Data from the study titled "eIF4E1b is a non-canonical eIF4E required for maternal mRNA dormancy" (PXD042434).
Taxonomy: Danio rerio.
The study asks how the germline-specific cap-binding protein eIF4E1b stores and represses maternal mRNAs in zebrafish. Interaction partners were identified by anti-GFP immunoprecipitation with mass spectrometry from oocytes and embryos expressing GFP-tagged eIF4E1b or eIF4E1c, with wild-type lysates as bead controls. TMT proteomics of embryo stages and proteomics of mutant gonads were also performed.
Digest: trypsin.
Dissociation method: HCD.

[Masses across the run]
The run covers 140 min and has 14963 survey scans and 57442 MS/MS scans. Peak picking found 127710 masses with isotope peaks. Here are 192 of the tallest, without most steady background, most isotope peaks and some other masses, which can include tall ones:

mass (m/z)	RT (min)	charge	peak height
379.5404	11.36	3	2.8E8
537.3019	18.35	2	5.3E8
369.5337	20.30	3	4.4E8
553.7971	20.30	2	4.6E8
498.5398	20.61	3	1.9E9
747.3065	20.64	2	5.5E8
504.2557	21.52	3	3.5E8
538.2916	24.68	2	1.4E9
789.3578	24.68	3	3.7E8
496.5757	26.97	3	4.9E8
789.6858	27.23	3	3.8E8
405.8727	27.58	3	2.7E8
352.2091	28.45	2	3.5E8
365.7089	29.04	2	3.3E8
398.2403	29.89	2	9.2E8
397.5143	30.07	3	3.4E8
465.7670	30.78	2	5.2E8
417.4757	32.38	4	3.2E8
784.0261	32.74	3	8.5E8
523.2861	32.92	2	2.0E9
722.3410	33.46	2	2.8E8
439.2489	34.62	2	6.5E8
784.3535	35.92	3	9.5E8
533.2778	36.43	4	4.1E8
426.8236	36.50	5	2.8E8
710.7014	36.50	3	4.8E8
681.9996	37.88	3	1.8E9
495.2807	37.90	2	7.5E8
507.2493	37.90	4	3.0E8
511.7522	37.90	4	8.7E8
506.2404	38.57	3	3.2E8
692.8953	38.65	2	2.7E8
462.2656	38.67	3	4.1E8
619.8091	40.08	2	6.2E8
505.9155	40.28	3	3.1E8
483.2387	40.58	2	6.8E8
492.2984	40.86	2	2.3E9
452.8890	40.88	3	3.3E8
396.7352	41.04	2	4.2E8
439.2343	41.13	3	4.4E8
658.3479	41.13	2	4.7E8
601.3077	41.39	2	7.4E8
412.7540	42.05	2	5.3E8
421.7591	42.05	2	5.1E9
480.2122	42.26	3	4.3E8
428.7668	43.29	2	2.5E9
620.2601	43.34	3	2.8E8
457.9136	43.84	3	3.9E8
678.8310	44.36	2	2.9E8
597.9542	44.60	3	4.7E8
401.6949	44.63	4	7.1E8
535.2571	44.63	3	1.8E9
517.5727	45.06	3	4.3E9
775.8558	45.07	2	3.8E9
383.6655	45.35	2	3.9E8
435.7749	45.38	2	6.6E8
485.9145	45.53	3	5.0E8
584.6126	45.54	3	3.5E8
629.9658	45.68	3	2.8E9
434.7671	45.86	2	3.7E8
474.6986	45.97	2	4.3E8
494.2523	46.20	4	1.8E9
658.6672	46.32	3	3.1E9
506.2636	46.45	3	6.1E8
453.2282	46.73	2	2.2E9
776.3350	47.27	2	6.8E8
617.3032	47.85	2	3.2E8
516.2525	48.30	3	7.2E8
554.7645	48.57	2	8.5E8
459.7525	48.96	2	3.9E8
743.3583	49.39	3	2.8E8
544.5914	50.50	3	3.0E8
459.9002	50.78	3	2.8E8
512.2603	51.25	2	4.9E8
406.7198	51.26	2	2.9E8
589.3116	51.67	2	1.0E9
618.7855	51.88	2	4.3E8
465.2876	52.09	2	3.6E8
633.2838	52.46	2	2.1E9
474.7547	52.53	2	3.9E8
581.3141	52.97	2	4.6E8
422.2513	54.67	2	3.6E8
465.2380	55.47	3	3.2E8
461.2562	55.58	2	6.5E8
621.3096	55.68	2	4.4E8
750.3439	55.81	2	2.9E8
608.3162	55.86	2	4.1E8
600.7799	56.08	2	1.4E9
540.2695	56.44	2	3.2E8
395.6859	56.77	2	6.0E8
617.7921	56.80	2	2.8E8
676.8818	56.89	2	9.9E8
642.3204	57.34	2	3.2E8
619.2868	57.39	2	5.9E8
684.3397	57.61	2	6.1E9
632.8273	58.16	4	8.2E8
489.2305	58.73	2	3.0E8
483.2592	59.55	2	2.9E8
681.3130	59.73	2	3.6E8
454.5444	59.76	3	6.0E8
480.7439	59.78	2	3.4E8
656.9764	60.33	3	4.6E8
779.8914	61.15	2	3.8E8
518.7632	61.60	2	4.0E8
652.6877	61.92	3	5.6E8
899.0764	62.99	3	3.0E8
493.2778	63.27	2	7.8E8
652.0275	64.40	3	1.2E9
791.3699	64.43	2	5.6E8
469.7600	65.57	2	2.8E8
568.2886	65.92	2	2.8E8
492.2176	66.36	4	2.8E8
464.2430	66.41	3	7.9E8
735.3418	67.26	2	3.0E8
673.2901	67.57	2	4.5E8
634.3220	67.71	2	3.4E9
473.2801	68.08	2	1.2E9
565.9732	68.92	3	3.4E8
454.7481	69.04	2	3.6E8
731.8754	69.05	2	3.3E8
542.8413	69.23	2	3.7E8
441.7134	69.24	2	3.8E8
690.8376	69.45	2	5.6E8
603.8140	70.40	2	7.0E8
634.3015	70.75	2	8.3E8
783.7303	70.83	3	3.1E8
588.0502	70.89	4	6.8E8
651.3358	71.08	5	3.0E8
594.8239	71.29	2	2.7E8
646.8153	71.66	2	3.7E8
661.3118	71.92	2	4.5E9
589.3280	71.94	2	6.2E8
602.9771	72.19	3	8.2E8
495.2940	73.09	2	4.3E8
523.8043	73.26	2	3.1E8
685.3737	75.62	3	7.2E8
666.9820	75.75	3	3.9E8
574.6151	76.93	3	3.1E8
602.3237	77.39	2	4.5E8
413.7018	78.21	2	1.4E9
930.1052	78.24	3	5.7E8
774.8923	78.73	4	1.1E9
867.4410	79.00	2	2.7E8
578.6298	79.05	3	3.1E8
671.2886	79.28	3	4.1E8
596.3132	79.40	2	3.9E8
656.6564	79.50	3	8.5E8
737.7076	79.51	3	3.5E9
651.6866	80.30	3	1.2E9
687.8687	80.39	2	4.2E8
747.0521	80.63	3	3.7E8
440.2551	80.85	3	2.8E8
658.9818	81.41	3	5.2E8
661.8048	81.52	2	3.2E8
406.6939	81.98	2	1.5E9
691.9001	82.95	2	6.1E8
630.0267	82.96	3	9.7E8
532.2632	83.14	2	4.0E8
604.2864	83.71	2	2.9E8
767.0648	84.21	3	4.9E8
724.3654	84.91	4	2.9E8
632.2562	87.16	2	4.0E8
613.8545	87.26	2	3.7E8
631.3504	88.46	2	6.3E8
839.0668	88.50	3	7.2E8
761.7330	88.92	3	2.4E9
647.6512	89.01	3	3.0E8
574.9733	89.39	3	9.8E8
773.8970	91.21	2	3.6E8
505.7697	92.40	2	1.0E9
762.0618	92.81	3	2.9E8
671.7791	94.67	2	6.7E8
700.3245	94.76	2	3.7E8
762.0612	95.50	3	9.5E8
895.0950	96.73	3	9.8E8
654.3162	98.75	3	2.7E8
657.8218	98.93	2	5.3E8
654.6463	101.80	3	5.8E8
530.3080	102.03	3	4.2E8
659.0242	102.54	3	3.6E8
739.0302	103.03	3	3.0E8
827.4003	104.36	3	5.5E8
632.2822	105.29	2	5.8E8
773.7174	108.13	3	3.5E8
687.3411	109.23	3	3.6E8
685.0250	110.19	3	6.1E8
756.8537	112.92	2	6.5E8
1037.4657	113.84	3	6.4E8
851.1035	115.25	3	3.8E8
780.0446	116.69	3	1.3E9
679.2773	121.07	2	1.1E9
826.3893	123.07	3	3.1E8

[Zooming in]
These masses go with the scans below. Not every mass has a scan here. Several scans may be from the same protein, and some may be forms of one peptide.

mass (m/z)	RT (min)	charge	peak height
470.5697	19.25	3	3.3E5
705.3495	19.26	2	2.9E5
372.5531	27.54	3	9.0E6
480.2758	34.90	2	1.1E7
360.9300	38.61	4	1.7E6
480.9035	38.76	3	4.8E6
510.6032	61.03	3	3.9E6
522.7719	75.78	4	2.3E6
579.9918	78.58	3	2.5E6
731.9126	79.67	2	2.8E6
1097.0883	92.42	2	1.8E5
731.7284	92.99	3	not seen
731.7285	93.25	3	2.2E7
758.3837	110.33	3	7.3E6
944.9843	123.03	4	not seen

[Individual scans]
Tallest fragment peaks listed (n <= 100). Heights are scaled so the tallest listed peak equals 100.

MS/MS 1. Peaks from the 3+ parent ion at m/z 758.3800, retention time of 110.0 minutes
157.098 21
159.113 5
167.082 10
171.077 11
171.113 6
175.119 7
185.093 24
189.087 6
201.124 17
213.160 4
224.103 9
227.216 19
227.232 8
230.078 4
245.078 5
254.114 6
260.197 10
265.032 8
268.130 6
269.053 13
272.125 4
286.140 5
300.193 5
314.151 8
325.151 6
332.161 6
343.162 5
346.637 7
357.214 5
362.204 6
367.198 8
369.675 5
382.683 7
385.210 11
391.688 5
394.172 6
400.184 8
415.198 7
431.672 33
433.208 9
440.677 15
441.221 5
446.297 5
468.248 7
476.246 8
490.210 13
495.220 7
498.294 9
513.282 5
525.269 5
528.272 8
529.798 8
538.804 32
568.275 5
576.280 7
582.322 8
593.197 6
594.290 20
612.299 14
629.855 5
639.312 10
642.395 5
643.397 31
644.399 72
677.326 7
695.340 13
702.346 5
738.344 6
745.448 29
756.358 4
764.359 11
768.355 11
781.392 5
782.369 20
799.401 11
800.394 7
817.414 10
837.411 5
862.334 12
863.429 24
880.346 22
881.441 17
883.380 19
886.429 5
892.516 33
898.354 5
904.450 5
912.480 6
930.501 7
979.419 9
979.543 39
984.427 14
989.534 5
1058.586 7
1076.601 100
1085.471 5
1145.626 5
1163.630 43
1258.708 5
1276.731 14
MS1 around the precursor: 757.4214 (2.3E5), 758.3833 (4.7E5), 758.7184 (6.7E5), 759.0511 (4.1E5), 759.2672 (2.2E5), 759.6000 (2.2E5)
Proposed sequence: TSPGS[Phospho]TVTSVLSPSFTPTSVIK (prob. 0.35) or TS[Phospho]PGSTVTSVLSPSFTPTSVIK (prob. 0.35) or TSPGST[Phospho]VTSVLSPSFTPTSVIK (prob. 0.25)
The peaks do not settle the modification site.
Protein: Eukaryotic translation initiation factor 4E transporter isoform X1 (eif4enif1, A0AC58JRD3)
Fragment matches, assuming the first:
- 157.098: int SP-CO
- 167.082: int SP-H2O
- 171.077: b2-H2O
- 185.093: int SP
- 189.087: b2
- 201.124: int TV
- 213.160: int VL
- 254.114: int SPS-H2O
- 260.197: y2
- 268.130: b3-H2O
- 269.053: int S[Phospho]T
- 272.125: int SPS
- 286.140: b3
- 300.193: int SVL
- 314.151: int PSF-H2O
- 325.151: b4-H2O
- 332.161: int PSF
- 343.162: b4
- 385.210: int LSPS
- 433.208: int PSFT
- 446.297: y4
- 498.294: int PTSVI
- 529.798: y10-H2O 2+
- 538.804: y10 2+
- 582.322: y11 2+
- 593.197: b6-H2O
- 612.299: b7-H3PO4
- 629.855: y12-H2O 2+
- 644.399: y6
- 745.448: y7
- 880.346: b9-H2O
- 892.516: y8
- 898.354: b9
- 979.419: b10-H2O
- 979.543: y9
- 1058.586: y10-H2O
- 1076.601: y10
- 1145.626: y11-H2O
- 1163.630: y11
- 1258.708: y12-H2O

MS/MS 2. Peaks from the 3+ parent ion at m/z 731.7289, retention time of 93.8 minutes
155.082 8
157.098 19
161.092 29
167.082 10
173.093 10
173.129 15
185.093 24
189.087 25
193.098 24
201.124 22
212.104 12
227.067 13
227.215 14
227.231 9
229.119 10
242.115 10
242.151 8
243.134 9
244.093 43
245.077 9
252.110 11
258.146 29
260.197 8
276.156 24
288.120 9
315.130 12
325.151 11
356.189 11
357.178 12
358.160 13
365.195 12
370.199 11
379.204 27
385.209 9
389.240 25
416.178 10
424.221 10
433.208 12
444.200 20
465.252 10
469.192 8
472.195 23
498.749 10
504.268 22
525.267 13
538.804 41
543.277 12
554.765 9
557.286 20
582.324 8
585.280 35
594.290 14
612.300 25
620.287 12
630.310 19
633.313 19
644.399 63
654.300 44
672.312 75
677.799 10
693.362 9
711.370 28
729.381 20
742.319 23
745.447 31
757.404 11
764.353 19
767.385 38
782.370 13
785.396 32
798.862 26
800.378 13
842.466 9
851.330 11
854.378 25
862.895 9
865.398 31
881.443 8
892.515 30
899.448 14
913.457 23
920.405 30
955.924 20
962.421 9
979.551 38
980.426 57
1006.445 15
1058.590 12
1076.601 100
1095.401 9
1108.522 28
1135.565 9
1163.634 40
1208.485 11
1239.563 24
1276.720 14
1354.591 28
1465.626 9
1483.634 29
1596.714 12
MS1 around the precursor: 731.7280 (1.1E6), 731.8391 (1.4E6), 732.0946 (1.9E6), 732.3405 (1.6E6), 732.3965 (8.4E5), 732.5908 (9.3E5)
Proposed sequence: TSPGSTVTSVLSPSFTPTSVIK (prob. 0.90)
Protein: Eukaryotic translation initiation factor 4E transporter isoform X1 (eif4enif1, A0AC58JRD3)
Fragment matches:
- 161.092: a2
- 189.087: b2
- 242.115: int SPG
- 258.146: a3
- 260.197: y2
- 325.151: b4-H2O
- 385.209: int LSPS
- 433.208: int PSFT
- 538.804: y10 2+
- 543.277: int PGSTVT
- 582.324: y11 2+
- 612.300: b7-H2O
- 630.310: b7
- 644.399: y6
- 745.447: y7
- 800.378: b9-H2O
- 892.515: y8
- 899.448: b10-H2O
- 979.551: y9
- 1058.590: y10-H2O
- 1076.601: y10
- 1163.634: y11
- 1276.720: y12
Probably mixed in: GYNHLSIQTADQLEDMKDTMEDLEK/4 at m/z 731.84, with y2 276.156, y3 389.240, b4 472.195, y4 504.268, b5 585.280, y5 633.313, b6 672.312, y6 764.353, b7 785.396, y7 865.398, b8 913.457, y8 980.426, y9 1108.522, y10 1239.563, y11 1354.591, y12 1483.634, y13 1596.714

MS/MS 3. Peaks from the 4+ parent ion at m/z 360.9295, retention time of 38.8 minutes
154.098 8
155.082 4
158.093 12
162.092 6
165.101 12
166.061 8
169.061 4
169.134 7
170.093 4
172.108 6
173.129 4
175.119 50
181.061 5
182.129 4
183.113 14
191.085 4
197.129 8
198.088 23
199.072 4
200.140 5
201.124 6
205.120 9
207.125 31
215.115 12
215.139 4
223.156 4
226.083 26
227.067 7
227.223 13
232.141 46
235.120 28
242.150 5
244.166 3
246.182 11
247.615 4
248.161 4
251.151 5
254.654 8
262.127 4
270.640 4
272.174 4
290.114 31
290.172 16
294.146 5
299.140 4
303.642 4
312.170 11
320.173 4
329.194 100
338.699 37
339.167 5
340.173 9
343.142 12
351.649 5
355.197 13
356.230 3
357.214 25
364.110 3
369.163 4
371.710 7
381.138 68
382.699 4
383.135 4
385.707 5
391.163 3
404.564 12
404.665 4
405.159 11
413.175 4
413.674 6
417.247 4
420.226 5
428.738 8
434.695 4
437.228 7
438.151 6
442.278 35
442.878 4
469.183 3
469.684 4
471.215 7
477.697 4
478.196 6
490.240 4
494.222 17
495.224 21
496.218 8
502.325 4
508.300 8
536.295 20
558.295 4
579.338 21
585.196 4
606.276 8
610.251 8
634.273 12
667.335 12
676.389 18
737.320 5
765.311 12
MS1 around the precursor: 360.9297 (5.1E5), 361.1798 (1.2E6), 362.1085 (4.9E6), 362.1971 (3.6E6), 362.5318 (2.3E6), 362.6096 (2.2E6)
Proposed sequence: MNRS[Phospho]PVPHLPGR (prob. 0.95)
Protein: Eukaryotic translation initiation factor 4E transporter isoform X1 (eif4enif1, A0AC58JRD3)
Fragment matches:
- 158.093: y1-NH3
- 165.101: y3 2+
- 175.119: y1
- 215.115: y2-NH3
- 232.141: y2
- 290.172: y5 2+
- 312.170: y3-NH3
- 329.194: y3
- 338.699: y6 2+
- 382.699: b7-H3PO4 2+
- 437.228: y11 3+
- 438.151: int NRS[Phospho]
- 442.278: y4
- 471.215: b4-H3PO4
- 579.338: y5
- 667.335: b6-H3PO4
- 676.389: y6
- 737.320: a6
- 765.311: b6

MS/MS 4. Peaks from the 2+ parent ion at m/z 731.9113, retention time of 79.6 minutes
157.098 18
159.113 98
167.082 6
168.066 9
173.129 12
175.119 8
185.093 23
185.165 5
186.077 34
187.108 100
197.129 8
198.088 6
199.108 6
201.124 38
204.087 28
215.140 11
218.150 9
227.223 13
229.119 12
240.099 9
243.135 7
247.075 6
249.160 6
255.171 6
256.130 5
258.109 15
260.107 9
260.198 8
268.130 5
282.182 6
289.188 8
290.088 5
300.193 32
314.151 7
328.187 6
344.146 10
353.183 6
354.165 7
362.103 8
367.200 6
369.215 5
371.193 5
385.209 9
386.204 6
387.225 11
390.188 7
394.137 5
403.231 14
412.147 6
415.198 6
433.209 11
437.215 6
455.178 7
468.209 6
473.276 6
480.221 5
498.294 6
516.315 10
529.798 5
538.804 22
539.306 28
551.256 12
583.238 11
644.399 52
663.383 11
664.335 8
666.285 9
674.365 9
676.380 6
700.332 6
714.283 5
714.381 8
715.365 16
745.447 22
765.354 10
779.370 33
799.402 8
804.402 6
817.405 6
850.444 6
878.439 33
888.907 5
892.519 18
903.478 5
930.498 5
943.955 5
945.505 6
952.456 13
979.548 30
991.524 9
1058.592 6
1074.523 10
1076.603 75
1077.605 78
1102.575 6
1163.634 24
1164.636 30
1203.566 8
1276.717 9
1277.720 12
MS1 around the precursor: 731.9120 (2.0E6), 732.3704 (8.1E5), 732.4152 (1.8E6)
Relative to scan 2, this peptide measures about 730.36 Da lighter. The peaks in common include scan 2's y6, y7, y8, y9, y10, y10 2+, y11 and y12.
Proposed sequence: SVLSPSFTPTSVIK (prob. 0.99)
Protein: Eukaryotic translation initiation factor 4E transporter isoform X1 (eif4enif1, A0AC58JRD3)
Fragment matches:
- 159.113: a2
- 187.108: b2
- 260.198: y2
- 282.182: b3-H2O
- 300.193: b3
- 369.215: b4-H2O
- 385.209: int LSPS
- 387.225: b4
- 433.209: int PSFT
- 498.294: int PTSVI
- 529.798: y10-H2O 2+
- 538.804: y10 2+
- 539.306: y10 2+ 13C
- 644.399: y6
- 745.447: y7
- 892.519: y8
- 979.548: y9
- 1058.592: y10-H2O
- 1076.603: y10
- 1077.605: y10 13C
- 1163.634: y11
- 1164.636: y11 13C
- 1276.717: y12
- 1277.720: y12 13C

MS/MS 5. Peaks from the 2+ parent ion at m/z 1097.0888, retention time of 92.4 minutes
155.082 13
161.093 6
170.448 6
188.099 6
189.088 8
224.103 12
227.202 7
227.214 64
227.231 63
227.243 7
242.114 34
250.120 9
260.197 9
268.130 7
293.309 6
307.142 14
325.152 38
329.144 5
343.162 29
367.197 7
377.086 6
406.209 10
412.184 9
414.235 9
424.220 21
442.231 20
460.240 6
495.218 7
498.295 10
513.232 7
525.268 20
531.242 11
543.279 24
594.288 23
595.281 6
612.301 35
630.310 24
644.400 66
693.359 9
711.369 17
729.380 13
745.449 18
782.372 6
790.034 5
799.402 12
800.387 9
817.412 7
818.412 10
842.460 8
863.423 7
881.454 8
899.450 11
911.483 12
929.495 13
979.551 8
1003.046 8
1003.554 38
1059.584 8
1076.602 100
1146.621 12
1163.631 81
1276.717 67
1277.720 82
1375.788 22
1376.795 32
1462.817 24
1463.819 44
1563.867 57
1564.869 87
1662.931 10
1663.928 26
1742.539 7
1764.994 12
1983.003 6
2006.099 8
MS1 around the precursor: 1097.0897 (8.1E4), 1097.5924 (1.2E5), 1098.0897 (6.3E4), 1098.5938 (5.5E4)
The same neutral mass as scan 2, at another charge. Shared peaks include that scan's b7, y2, y6, y7, y9, y10, y11 and y12.
Proposed sequence: TSPGSTVTSVLSPSFTPTSVIK (prob. 0.99)
Protein: Eukaryotic translation initiation factor 4E transporter isoform X1 (eif4enif1, A0AC58JRD3)
Fragment matches:
- 155.082: int PG
- 161.093: a2
- 189.088: b2
- 224.103: int SPG-H2O
- 242.114: int SPG
- 260.197: y2
- 268.130: b3-H2O
- 325.152: b4-H2O
- 329.144: int SPGS
- 343.162: b4
- 412.184: b5-H2O
- 442.231: int PGSTV
- 498.295: int PTSVI
- 513.232: b6-H2O
- 531.242: b6
- 543.279: int PGSTVT
- 612.301: b7-H2O
- 630.310: b7
- 644.400: y6
- 745.449: y7
- 800.387: b9-H2O
- 899.450: b10-H2O
- 979.551: y9
- 1003.046: y20 2+
- 1059.584: y10-NH3
- 1076.602: y10
- 1163.631: y11
- 1276.717: y12
- 1277.720: y12 13C
- 1375.788: y13
- 1376.795: y13 13C
- 1462.817: y14
- 1563.867: y15
- 1564.869: y15 13C
- 1662.931: y16

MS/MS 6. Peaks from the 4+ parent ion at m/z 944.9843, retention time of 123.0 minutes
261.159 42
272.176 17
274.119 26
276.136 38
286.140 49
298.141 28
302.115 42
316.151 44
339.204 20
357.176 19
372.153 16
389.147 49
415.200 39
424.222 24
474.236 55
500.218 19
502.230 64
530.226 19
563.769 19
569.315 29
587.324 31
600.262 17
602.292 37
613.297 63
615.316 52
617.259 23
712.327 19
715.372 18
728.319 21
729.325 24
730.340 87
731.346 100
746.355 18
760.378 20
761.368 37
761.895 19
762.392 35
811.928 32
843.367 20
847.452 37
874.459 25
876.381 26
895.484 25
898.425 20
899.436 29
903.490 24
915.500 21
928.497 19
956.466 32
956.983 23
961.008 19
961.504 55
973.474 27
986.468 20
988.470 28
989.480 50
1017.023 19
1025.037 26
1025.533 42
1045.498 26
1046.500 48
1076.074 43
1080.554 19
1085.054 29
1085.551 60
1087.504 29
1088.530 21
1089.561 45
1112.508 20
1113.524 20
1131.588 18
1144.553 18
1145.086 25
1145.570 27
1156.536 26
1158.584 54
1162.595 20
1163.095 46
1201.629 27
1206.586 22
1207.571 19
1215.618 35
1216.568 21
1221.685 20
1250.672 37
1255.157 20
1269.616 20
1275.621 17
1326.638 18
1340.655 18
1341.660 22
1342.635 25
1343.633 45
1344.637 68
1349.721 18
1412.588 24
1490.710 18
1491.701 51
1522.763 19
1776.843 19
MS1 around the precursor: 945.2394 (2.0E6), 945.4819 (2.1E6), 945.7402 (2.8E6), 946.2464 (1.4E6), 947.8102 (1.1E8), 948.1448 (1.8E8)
Proposed sequence: ALPMGVDQTNLEALFQQDLAVLNRPQYQQAYNK (prob. 0.90)
Protein: Eukaryotic translation initiation factor 4E transporter isoform X1 (eif4enif1, A0AC58JRD3)
Fragment matches:
- 261.159: y2
- 424.222: y3
- 569.315: b6
- 761.895: y12 2+
- 762.392: y12 2+ 13C
- 903.490: y15 2+
- 961.008: y16 2+
- 1025.037: y17 2+
- 1025.533: y17 2+ 13C
- 1080.554: y18-NH3 2+
- 1162.595: y19 2+
- 1163.095: y19 2+ 13C
- 1269.616: b12
- 1340.655: b13
- 1341.660: b13 13C
- 1522.763: y12

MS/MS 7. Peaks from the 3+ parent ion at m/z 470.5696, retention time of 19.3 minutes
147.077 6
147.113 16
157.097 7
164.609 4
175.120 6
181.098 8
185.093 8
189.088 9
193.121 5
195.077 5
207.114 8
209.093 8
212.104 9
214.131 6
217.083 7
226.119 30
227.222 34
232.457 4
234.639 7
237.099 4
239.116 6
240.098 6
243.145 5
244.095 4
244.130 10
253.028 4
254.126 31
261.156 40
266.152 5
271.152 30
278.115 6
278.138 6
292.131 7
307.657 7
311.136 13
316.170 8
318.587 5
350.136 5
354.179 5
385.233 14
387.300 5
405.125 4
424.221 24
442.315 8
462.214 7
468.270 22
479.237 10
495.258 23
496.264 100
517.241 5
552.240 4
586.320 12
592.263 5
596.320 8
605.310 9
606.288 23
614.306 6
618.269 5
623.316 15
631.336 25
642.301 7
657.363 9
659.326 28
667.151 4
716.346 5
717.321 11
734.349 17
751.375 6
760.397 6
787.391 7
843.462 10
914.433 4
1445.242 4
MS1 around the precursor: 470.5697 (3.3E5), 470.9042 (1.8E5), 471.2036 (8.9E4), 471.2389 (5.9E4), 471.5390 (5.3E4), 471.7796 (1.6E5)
Proposed sequence: NRPQYQQAYNK (prob. 0.99)
Protein: Eukaryotic translation initiation factor 4E transporter isoform X1 (eif4enif1, A0AC58JRD3)
Fragment matches:
- 147.113: y1
- 226.119: int PQ
- 243.145: y2-H2O
- 244.130: y2-NH3
- 254.126: b2-NH3
- 261.156: y2
- 271.152: b2
- 278.115: int YN
- 292.131: int QY
- 424.221: y3
- 468.270: a4
- 479.237: b4-NH3
- 495.258: y4
- 496.264: b4
- 517.241: int PQYQ
- 606.288: y5-NH3
- 623.316: y5
- 631.336: a5
- 642.301: b5-NH3
- 659.326: b5
- 734.349: y6-NH3
- 751.375: y6
- 787.391: b6
- 914.433: y7

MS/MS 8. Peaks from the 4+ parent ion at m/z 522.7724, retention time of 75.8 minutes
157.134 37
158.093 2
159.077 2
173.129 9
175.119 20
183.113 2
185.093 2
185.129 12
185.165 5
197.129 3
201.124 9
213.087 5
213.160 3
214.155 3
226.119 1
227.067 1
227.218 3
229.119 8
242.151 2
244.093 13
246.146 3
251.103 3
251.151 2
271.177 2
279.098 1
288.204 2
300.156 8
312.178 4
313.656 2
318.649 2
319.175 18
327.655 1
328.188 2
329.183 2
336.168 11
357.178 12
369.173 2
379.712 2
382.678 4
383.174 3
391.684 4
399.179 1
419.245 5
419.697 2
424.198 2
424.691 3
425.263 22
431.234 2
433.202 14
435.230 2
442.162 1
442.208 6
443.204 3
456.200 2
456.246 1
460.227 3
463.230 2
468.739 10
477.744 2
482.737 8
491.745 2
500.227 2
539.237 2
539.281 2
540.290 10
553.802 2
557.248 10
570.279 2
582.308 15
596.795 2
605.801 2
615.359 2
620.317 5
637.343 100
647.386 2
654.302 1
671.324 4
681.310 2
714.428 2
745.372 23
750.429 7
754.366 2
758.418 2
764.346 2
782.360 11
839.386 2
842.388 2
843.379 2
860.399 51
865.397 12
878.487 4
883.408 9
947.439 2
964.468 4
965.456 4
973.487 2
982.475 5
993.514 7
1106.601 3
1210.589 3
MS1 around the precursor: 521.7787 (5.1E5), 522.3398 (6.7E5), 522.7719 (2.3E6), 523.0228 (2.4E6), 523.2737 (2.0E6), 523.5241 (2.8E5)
Proposed sequence: TGFHGGPQTVLDQIPDLHR (prob. 0.99)
Protein: Eukaryotic translation initiation factor 4E transporter isoform X1 (eif4enif1, A0AC58JRD3)
Fragment matches:
- 158.093: y1-NH3
- 159.077: b2
- 173.129: int TV-CO
- 175.119: y1
- 183.113: int TV-H2O
- 185.093: int PD-CO
- 185.165: int VL-CO
- 201.124: int TV
- 213.087: int PD
- 213.160: int VL
- 214.155: int QI-CO
- 226.119: int PQ
- 229.119: int LD
- 242.151: int QI
- 244.093: int DQ
- 251.151: int LH
- 312.178: y2
- 318.649: b7-H2O 2+
- 319.175: y5 2+
- 327.655: b7 2+
- 328.188: int VLD
- 329.183: int QTV
- 357.178: int LDQ
- 382.678: b8-H2O 2+
- 383.174: b8-NH3 2+
- 391.684: b8 2+
- 399.179: int GFHG
- 425.263: y3
- 431.234: y7-NH3 2+
- 433.202: b9-H2O 2+
- 442.208: b9 2+
- 443.204: b4
- 456.246: int VLDQ
- 463.230: int PDLH
- 482.737: b10-H2O 2+
- 491.745: b10 2+
- 500.227: b5
- 539.237: b6-H2O
- 539.281: b11-H2O 2+
- 540.290: y4
- 553.802: y9 2+
- 557.248: b6
- 596.795: b12-H2O 2+
- 605.801: b12 2+
- 620.317: y5-NH3
- 637.343: y5
- 654.302: b7
- 750.429: y6
- 754.366: a8
- 764.346: b8-H2O
- 782.360: b8
- 865.397: b9-H2O
- 878.487: y7
- 883.408: b9
- 964.468: b10-H2O
- 965.456: b10-NH3
- 982.475: b10
- 993.514: y8
- 1106.601: y9
- 1210.589: b12

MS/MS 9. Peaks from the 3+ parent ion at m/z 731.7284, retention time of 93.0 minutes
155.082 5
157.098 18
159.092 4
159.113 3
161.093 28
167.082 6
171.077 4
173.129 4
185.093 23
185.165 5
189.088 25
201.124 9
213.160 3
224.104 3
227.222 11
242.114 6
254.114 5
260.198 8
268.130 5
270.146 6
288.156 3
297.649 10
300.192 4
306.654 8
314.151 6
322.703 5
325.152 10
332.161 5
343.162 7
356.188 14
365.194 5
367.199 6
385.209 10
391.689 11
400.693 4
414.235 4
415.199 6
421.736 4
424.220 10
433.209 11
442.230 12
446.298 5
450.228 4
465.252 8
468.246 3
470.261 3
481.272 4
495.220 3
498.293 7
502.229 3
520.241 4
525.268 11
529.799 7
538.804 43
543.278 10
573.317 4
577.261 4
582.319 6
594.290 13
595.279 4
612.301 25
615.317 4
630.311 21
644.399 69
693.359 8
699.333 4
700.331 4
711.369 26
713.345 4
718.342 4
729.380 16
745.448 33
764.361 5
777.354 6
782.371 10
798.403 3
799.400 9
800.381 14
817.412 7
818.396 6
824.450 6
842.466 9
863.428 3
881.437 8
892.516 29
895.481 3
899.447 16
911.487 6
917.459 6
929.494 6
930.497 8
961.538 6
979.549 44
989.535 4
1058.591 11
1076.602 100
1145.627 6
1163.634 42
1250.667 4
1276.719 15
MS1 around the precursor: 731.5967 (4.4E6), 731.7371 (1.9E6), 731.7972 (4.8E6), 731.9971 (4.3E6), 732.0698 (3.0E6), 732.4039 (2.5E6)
Same neutral mass as scan 5, in a different charge state. Shared peaks include that scan's b7, y2, y6, y7, y9, y10, y11 and y12.
Proposed sequence: TSPGSTVTSVLSPSFTPTSVIK (prob. 0.99)
Protein: Eukaryotic translation initiation factor 4E transporter isoform X1 (eif4enif1, A0AC58JRD3)
Fragment matches:
- 155.082: int PG
- 157.098: int SP-CO
- 161.093: a2
- 167.082: int SP-H2O
- 171.077: b2-H2O
- 173.129: int TV-CO
- 185.093: int SP
- 185.165: int VL-CO
- 189.088: b2
- 201.124: int TV
- 213.160: int VL
- 224.104: int SPG-H2O
- 242.114: int SPG
- 260.198: y2
- 268.130: b3-H2O
- 270.146: int STV-H2O
- 288.156: int STV
- 300.192: int SVL
- 314.151: int PSF-H2O
- 322.703: y6 2+
- 325.152: b4-H2O
- 332.161: int PSF
- 343.162: b4
- 385.209: int LSPS
- 433.209: int PSFT
- 442.230: int PGSTV
- 446.298: y4
- 481.272: y9-H2O 2+
- 498.293: int PTSVI
- 529.799: y10-H2O 2+
- 538.804: y10 2+
- 543.278: int PGSTVT
- 573.317: y11-H2O 2+
- 582.319: y11 2+
- 612.301: b7-H2O
- 630.311: b7
- 644.399: y6
- 713.345: b8-H2O
- 745.448: y7
- 800.381: b9-H2O
- 818.396: b9
- 892.516: y8
- 899.447: b10-H2O
- 917.459: b10
- 961.538: y9-H2O
- 979.549: y9
- 1058.591: y10-H2O
- 1076.602: y10
- 1145.627: y11-H2O
- 1163.634: y11
- 1276.719: y12

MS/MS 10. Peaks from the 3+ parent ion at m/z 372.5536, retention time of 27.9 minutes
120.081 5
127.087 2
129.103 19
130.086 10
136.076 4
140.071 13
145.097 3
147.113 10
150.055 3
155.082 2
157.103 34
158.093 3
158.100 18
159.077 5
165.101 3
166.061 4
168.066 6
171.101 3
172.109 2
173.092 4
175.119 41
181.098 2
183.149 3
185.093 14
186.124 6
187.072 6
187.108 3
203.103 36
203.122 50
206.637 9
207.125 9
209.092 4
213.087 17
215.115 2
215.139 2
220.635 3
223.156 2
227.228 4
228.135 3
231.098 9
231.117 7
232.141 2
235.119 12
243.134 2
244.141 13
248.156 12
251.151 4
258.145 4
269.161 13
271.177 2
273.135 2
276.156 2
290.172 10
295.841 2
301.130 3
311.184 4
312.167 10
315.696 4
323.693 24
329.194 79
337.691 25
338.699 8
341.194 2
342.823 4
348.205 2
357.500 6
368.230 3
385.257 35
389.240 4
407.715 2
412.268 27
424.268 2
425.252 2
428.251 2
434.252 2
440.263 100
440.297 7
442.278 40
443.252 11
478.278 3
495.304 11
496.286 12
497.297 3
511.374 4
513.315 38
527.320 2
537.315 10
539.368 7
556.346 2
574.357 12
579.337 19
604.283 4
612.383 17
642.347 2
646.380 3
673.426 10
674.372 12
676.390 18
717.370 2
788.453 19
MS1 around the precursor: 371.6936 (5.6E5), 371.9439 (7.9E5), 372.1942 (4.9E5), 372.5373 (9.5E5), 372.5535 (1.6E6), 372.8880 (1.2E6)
Relative to scan 3, the neutral mass is about 325.05 Da lighter. Shared peaks include that scan's y2, y3, y3 2+, y4, y5, y5 2+, y6 and y6 2+. Moved by the same mass: that scan's b6 to 440.263 (b4 here).
Proposed sequence: RSPVPHLPGR (prob. 0.99)
Protein: Eukaryotic translation initiation factor 4E transporter isoform X1 (eif4enif1, A0AC58JRD3)
Fragment matches:
- 158.093: y1-NH3
- 165.101: y3 2+
- 171.101: b3 2+
- 175.119: y1
- 215.115: y2-NH3
- 220.635: b4 2+
- 232.141: y2
- 244.141: b2
- 269.161: b5 2+
- 290.172: y5 2+
- 311.184: y3-H2O
- 312.167: y3-NH3
- 329.194: y3
- 337.691: b6 2+
- 338.699: y6 2+
- 341.194: b3
- 348.205: int PHL
- 412.268: a4
- 424.268: y4-H2O
- 425.252: y4-NH3
- 428.251: y8-NH3 2+
- 440.263: b4
- 442.278: y4
- 537.315: b5
- 579.337: y5
- 646.380: a6
- 674.372: b6
- 676.390: y6

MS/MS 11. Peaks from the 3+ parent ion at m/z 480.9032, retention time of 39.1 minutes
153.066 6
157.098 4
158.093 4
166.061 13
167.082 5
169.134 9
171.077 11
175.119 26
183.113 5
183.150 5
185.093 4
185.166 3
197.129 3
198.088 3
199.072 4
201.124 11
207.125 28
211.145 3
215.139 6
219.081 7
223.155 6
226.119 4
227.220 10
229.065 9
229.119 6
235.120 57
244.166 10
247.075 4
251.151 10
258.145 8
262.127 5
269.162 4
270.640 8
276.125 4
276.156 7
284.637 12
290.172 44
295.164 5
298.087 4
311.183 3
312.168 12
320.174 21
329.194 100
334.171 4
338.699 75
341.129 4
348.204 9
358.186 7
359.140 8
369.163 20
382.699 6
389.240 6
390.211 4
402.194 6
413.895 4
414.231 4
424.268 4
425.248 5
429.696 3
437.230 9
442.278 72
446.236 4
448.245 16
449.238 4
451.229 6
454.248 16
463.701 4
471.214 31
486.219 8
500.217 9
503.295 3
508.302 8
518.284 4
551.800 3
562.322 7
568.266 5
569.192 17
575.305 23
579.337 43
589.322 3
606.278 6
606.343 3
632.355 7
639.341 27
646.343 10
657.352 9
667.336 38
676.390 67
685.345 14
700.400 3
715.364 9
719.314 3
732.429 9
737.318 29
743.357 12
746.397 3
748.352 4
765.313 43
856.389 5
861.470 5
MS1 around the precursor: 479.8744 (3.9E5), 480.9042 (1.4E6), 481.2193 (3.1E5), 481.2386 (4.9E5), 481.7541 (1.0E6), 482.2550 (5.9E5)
Same neutral mass as scan 3, at another charge and at about the same time. Recurring here: that scan's b6, y1, y3, y4, y5, y5 2+, y6 and y6 2+.
Proposed sequence: MNRS[Phospho]PVPHLPGR (prob. 0.99)
Protein: Eukaryotic translation initiation factor 4E transporter isoform X1 (eif4enif1, A0AC58JRD3)
Fragment matches:
- 158.093: y1-NH3
- 169.134: int PV-CO
- 175.119: y1
- 183.150: int LP-CO
- 197.129: int PV
- 207.125: int PH-CO
- 211.145: int LP
- 223.155: int HL-CO
- 229.065: b2-NH3
- 235.120: int PH
- 251.151: int HL
- 284.637: b5-H3PO4 2+
- 290.172: y5 2+
- 311.183: y3-H2O
- 312.168: y3-NH3
- 329.194: y3
- 334.171: b6-H3PO4 2+
- 338.699: y6 2+
- 348.204: int PHL
- 382.699: b7-H3PO4 2+
- 402.194: b3
- 424.268: y4-H2O
- 425.248: y4-NH3
- 442.278: y4
- 448.245: parent-H3PO4 3+
- 451.229: b8-H3PO4 2+
- 471.214: b4-H3PO4
- 500.217: b8 2+
- 568.266: b5-H3PO4
- 569.192: b4
- 579.337: y5
- 606.343: y11-H3PO4 2+
- 667.336: b6-H3PO4
- 676.390: y6
- 737.318: a6
- 765.313: b6

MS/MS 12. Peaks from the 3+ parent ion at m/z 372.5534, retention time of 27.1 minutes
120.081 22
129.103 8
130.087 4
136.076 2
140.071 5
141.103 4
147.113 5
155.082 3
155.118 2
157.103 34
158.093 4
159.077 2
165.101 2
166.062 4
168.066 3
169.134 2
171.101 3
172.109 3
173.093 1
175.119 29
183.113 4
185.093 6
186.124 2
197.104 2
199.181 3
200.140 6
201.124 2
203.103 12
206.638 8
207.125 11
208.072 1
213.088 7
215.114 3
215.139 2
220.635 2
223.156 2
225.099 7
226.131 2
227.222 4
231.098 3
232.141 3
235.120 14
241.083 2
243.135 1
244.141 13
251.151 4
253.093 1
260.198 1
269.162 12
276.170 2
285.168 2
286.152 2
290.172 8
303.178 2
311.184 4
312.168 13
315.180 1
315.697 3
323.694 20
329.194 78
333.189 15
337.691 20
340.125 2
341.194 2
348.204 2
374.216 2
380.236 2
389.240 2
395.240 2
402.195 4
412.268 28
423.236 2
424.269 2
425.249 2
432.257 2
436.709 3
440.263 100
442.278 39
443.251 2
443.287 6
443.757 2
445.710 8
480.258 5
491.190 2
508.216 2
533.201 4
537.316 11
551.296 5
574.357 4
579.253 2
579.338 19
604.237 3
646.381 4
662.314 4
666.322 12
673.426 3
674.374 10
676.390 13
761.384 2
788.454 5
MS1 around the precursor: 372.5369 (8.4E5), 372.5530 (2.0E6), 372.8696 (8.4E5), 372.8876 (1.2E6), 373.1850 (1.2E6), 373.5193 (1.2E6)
Same precursor as scan 10. Shared peaks include scan 10's y1, y2, y3, y3 2+, y4, y5, y5 2+ and y6.
Proposed sequence: RSPVPHLPGR (prob. 0.99)
Protein: Eukaryotic translation initiation factor 4E transporter isoform X1 (eif4enif1, A0AC58JRD3)
Fragment matches:
- 155.082: int PG
- 158.093: y1-NH3
- 165.101: y3 2+
- 171.101: b3 2+
- 175.119: y1
- 185.093: int SP
- 207.125: int PH-CO
- 215.114: y2-NH3
- 220.635: b4 2+
- 223.156: int HL-CO
- 226.131: b2-H2O
- 232.141: y2
- 235.120: int PH
- 244.141: b2
- 251.151: int HL
- 269.162: b5 2+
- 290.172: y5 2+
- 311.184: y3-H2O
- 312.168: y3-NH3
- 329.194: y3
- 337.691: b6 2+
- 341.194: b3
- 348.204: int PHL
- 412.268: a4
- 423.236: b4-NH3
- 424.269: y4-H2O
- 425.249: y4-NH3
- 440.263: b4
- 442.278: y4
- 537.316: b5
- 579.338: y5
- 646.381: a6
- 674.374: b6
- 676.390: y6

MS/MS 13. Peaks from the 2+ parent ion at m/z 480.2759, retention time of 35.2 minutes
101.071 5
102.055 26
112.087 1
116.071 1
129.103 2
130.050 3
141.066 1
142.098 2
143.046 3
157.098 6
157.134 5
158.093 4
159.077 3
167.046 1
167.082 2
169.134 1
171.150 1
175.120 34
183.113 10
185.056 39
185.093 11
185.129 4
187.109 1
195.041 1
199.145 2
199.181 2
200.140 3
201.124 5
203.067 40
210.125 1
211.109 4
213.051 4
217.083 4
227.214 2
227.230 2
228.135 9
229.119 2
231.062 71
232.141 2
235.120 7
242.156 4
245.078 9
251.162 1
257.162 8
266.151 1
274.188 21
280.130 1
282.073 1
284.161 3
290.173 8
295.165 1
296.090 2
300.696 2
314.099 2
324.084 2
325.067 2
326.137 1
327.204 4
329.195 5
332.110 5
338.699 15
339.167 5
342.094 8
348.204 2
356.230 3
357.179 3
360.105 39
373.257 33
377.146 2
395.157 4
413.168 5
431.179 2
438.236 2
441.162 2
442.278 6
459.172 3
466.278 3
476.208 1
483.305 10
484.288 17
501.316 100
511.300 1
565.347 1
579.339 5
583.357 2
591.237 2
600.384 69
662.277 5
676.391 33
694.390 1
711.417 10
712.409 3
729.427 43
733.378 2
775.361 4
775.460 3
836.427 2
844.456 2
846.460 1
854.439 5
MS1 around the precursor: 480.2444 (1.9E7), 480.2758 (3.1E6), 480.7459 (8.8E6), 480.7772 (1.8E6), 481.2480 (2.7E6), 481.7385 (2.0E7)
Relative to scan 12, the neutral mass is about 156.10 Da lighter. Recurring here: that scan's y1, y2, y3, y4, y5, y5 2+ and y6. Moved by the same mass: that scan's b3 to 185.093 (b2 here), b4 to 284.161 (b3 here).
Proposed sequence: SPVPHLPGR (prob. 0.99)
Protein: Eukaryotic translation initiation factor 4E transporter isoform X1 (eif4enif1, A0AC58JRD3)
Fragment matches:
- 112.087: imm. R-NH3
- 157.098: a2
- 158.093: y1-NH3
- 167.082: b2-H2O
- 175.120: y1
- 185.093: b2
- 232.141: y2
- 266.151: b3-H2O
- 284.161: b3
- 290.173: y5 2+
- 329.195: y3
- 338.699: y6 2+
- 442.278: y4
- 579.339: y5
- 676.391: y6
- 775.460: y7
Probably mixed in: DDEVQVVR/2 at m/z 480.24, with b2 231.062, y2 274.188, b3 360.105, y3 373.257, b4 459.172, y4 501.316, y5 600.384, y6 729.427, y7 844.456

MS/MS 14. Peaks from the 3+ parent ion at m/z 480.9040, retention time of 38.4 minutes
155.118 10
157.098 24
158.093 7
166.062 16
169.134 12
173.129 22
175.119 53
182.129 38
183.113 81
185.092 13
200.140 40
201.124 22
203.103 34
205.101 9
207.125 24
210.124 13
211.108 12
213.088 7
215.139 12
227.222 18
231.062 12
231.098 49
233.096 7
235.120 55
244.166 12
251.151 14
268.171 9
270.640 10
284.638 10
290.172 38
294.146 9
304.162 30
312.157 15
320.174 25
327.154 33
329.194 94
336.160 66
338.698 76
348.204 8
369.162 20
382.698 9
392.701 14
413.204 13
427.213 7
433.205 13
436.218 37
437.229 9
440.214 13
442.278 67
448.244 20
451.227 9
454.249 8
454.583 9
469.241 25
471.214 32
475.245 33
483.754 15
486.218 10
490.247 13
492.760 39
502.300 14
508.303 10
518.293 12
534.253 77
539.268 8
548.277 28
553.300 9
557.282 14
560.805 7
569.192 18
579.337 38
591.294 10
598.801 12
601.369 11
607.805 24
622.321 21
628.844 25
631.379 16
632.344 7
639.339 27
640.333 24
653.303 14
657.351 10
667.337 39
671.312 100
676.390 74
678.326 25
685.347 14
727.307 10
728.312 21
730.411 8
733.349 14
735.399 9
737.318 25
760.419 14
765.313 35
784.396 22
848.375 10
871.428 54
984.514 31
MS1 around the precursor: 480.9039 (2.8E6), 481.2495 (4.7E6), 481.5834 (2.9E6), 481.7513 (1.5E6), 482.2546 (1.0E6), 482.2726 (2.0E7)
Same neutral mass as scan 3, in a different charge state and at about the same time. Recurring here: scan 3's b6, y1, y3, y4, y5, y5 2+, y6 and y6 2+.
Proposed sequence: MNRS[Phospho]PVPHLPGR (prob. 0.90)
Protein: Eukaryotic translation initiation factor 4E transporter isoform X1 (eif4enif1, A0AC58JRD3)
Fragment matches:
- 158.093: y1-NH3
- 175.119: y1
- 284.638: b5-H3PO4 2+
- 290.172: y5 2+
- 329.194: y3
- 338.698: y6 2+
- 348.204: int PHL
- 382.698: b7-H3PO4 2+
- 442.278: y4
- 448.244: parent-H3PO4 3+
- 451.227: b8-H3PO4 2+
- 471.214: b4-H3PO4
- 569.192: b4
- 579.337: y5
- 667.337: b6-H3PO4
- 676.390: y6
- 737.318: a6
- 765.313: b6

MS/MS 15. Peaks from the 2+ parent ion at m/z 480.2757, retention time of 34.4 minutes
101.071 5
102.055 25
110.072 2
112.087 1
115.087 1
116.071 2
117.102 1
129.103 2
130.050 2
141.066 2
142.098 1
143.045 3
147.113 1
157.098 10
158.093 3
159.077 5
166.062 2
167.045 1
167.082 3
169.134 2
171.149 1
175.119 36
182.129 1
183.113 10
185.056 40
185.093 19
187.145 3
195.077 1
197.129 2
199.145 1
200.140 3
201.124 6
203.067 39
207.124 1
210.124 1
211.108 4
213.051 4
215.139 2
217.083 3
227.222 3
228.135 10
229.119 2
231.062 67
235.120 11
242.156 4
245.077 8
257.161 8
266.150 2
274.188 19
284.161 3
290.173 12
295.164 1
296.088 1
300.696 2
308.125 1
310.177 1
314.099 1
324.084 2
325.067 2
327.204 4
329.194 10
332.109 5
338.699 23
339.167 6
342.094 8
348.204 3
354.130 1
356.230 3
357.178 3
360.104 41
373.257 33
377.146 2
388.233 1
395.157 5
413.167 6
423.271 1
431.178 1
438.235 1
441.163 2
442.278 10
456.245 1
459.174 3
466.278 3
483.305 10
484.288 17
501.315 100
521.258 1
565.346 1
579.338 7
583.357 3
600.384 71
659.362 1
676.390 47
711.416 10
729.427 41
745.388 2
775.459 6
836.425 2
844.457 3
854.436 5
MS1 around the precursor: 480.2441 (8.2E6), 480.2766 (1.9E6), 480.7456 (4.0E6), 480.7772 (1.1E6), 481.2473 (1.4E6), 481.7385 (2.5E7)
The same precursor as scan 13. The peaks in common include that scan's y1, y3, y4, y5, y5 2+, y6, y6 2+ and y7.
Proposed sequence: SPVPHLPGR (prob. 0.99)
Protein: Eukaryotic translation initiation factor 4E transporter isoform X1 (eif4enif1, A0AC58JRD3)
Fragment matches:
- 110.072: imm. H
- 112.087: imm. R-NH3
- 157.098: a2
- 158.093: y1-NH3
- 167.082: b2-H2O
- 175.119: y1
- 185.093: b2
- 266.150: b3-H2O
- 284.161: b3
- 290.173: y5 2+
- 329.194: y3
- 338.699: y6 2+
- 348.204: int PHL
- 388.233: y7 2+
- 442.278: y4
- 579.338: y5
- 659.362: y6-NH3
- 676.390: y6
- 775.459: y7
Probably mixed in: DDEVQVVR/2 at m/z 480.24, with b2 231.062, y2 274.188, b3 360.104, y3 373.257, b4 459.174, y4 501.315, y5 600.384, y6 729.427, y7 844.457

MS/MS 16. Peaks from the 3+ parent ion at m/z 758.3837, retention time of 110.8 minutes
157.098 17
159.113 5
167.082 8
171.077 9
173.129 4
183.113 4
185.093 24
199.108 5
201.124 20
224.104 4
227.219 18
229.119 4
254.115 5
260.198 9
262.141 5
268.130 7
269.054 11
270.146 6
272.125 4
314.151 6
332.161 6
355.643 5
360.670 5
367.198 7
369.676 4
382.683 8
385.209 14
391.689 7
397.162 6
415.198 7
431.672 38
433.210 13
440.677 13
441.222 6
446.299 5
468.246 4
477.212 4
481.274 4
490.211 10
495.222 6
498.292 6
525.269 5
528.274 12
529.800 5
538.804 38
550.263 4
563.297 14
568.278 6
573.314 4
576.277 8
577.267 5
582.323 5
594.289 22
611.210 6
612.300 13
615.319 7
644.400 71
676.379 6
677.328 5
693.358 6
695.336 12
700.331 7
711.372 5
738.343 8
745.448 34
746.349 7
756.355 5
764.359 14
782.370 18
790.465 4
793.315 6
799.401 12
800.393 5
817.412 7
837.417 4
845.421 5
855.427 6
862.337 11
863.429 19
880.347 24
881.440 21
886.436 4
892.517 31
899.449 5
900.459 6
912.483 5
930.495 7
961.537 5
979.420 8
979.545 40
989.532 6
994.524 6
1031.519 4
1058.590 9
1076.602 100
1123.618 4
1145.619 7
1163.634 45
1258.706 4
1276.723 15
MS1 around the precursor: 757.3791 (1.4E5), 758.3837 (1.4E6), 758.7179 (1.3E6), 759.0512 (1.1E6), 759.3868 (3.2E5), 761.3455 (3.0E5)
Compared with scan 2, this peptide measures about 79.96 Da heavier. The peaks in common include scan 2's y7, y8, y9, y10, y10 2+, y11, y11 2+ and y12. Moved by the same mass: scan 2's b2 to 269.054.
Proposed sequence: TS[Phospho]PGSTVTSVLSPSFTPTSVIK (prob. 0.85) or T[Phospho]SPGSTVTSVLSPSFTPTSVIK (prob. 0.05)
The peaks do not settle the modification site.
Protein: Eukaryotic translation initiation factor 4E transporter isoform X1 (eif4enif1, A0AC58JRD3)
Fragment matches, assuming the first:
- 157.098: int SP-CO
- 167.082: int SP-H2O
- 171.077: b2-H3PO4
- 173.129: int TV-CO
- 183.113: int TV-H2O
- 185.093: int SP
- 199.108: int TP
- 201.124: int TV
- 254.115: int SPS-H2O
- 260.198: y2
- 268.130: b3-H3PO4
- 269.054: b2
- 272.125: int SPS
- 314.151: int PSF-H2O
- 332.161: int PSF
- 385.209: int LSPS
- 433.210: int PSFT
- 446.299: y4
- 481.274: y9-H2O 2+
- 498.292: int PTSVI
- 529.800: y10-H2O 2+
- 538.804: y10 2+
- 573.314: y11-H2O 2+
- 582.323: y11 2+
- 611.210: b6
- 612.300: b7-H3PO4
- 644.400: y6
- 745.448: y7
- 793.315: b8-H2O
- 880.347: b9-H2O
- 892.517: y8
- 899.449: b10-H3PO4
- 961.537: y9-H2O
- 979.420: b10-H2O
- 979.545: y9
- 1058.590: y10-H2O
- 1076.602: y10
- 1145.619: y11-H2O
- 1163.634: y11
- 1258.706: y12-H2O
- 1276.723: y12

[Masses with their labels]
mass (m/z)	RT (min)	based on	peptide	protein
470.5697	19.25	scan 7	NRPQYQQAYNK	eif4enif1
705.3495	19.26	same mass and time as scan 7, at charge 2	NRPQYQQAYNK	eif4enif1
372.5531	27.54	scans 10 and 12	RSPVPHLPGR	eif4enif1
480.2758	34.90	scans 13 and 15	SPVPHLPGR	eif4enif1
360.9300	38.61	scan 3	MNRS[Phospho]PVPHLPGR	eif4enif1
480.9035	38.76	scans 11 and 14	MNRS[Phospho]PVPHLPGR	eif4enif1
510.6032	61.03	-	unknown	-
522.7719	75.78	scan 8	TGFHGGPQTVLDQIPDLHR	eif4enif1
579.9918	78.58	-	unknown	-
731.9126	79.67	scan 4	SVLSPSFTPTSVIK	eif4enif1
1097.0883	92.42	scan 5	TSPGSTVTSVLSPSFTPTSVIK	eif4enif1
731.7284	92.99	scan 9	TSPGSTVTSVLSPSFTPTSVIK	eif4enif1
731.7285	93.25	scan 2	TSPGSTVTSVLSPSFTPTSVIK	eif4enif1
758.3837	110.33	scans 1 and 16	TS[Phospho]PGSTVTSVLSPSFTPTSVIK (site uncertain)	eif4enif1
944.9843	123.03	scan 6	ALPMGVDQTNLEALFQQDLAVLNRPQYQQAYNK	eif4enif1

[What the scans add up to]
- Scans 1, 2, 3, 4, 5, 6, 7, 8, 9, 10, 11, 12, 13, 14, 15 and 16: 8 peptides of Eukaryotic translation initiation factor 4E transporter isoform X1 (eif4enif1, A0AC58JRD3). These scans cover residues 572-590, 599-631 and 645-678 of its 944 residues.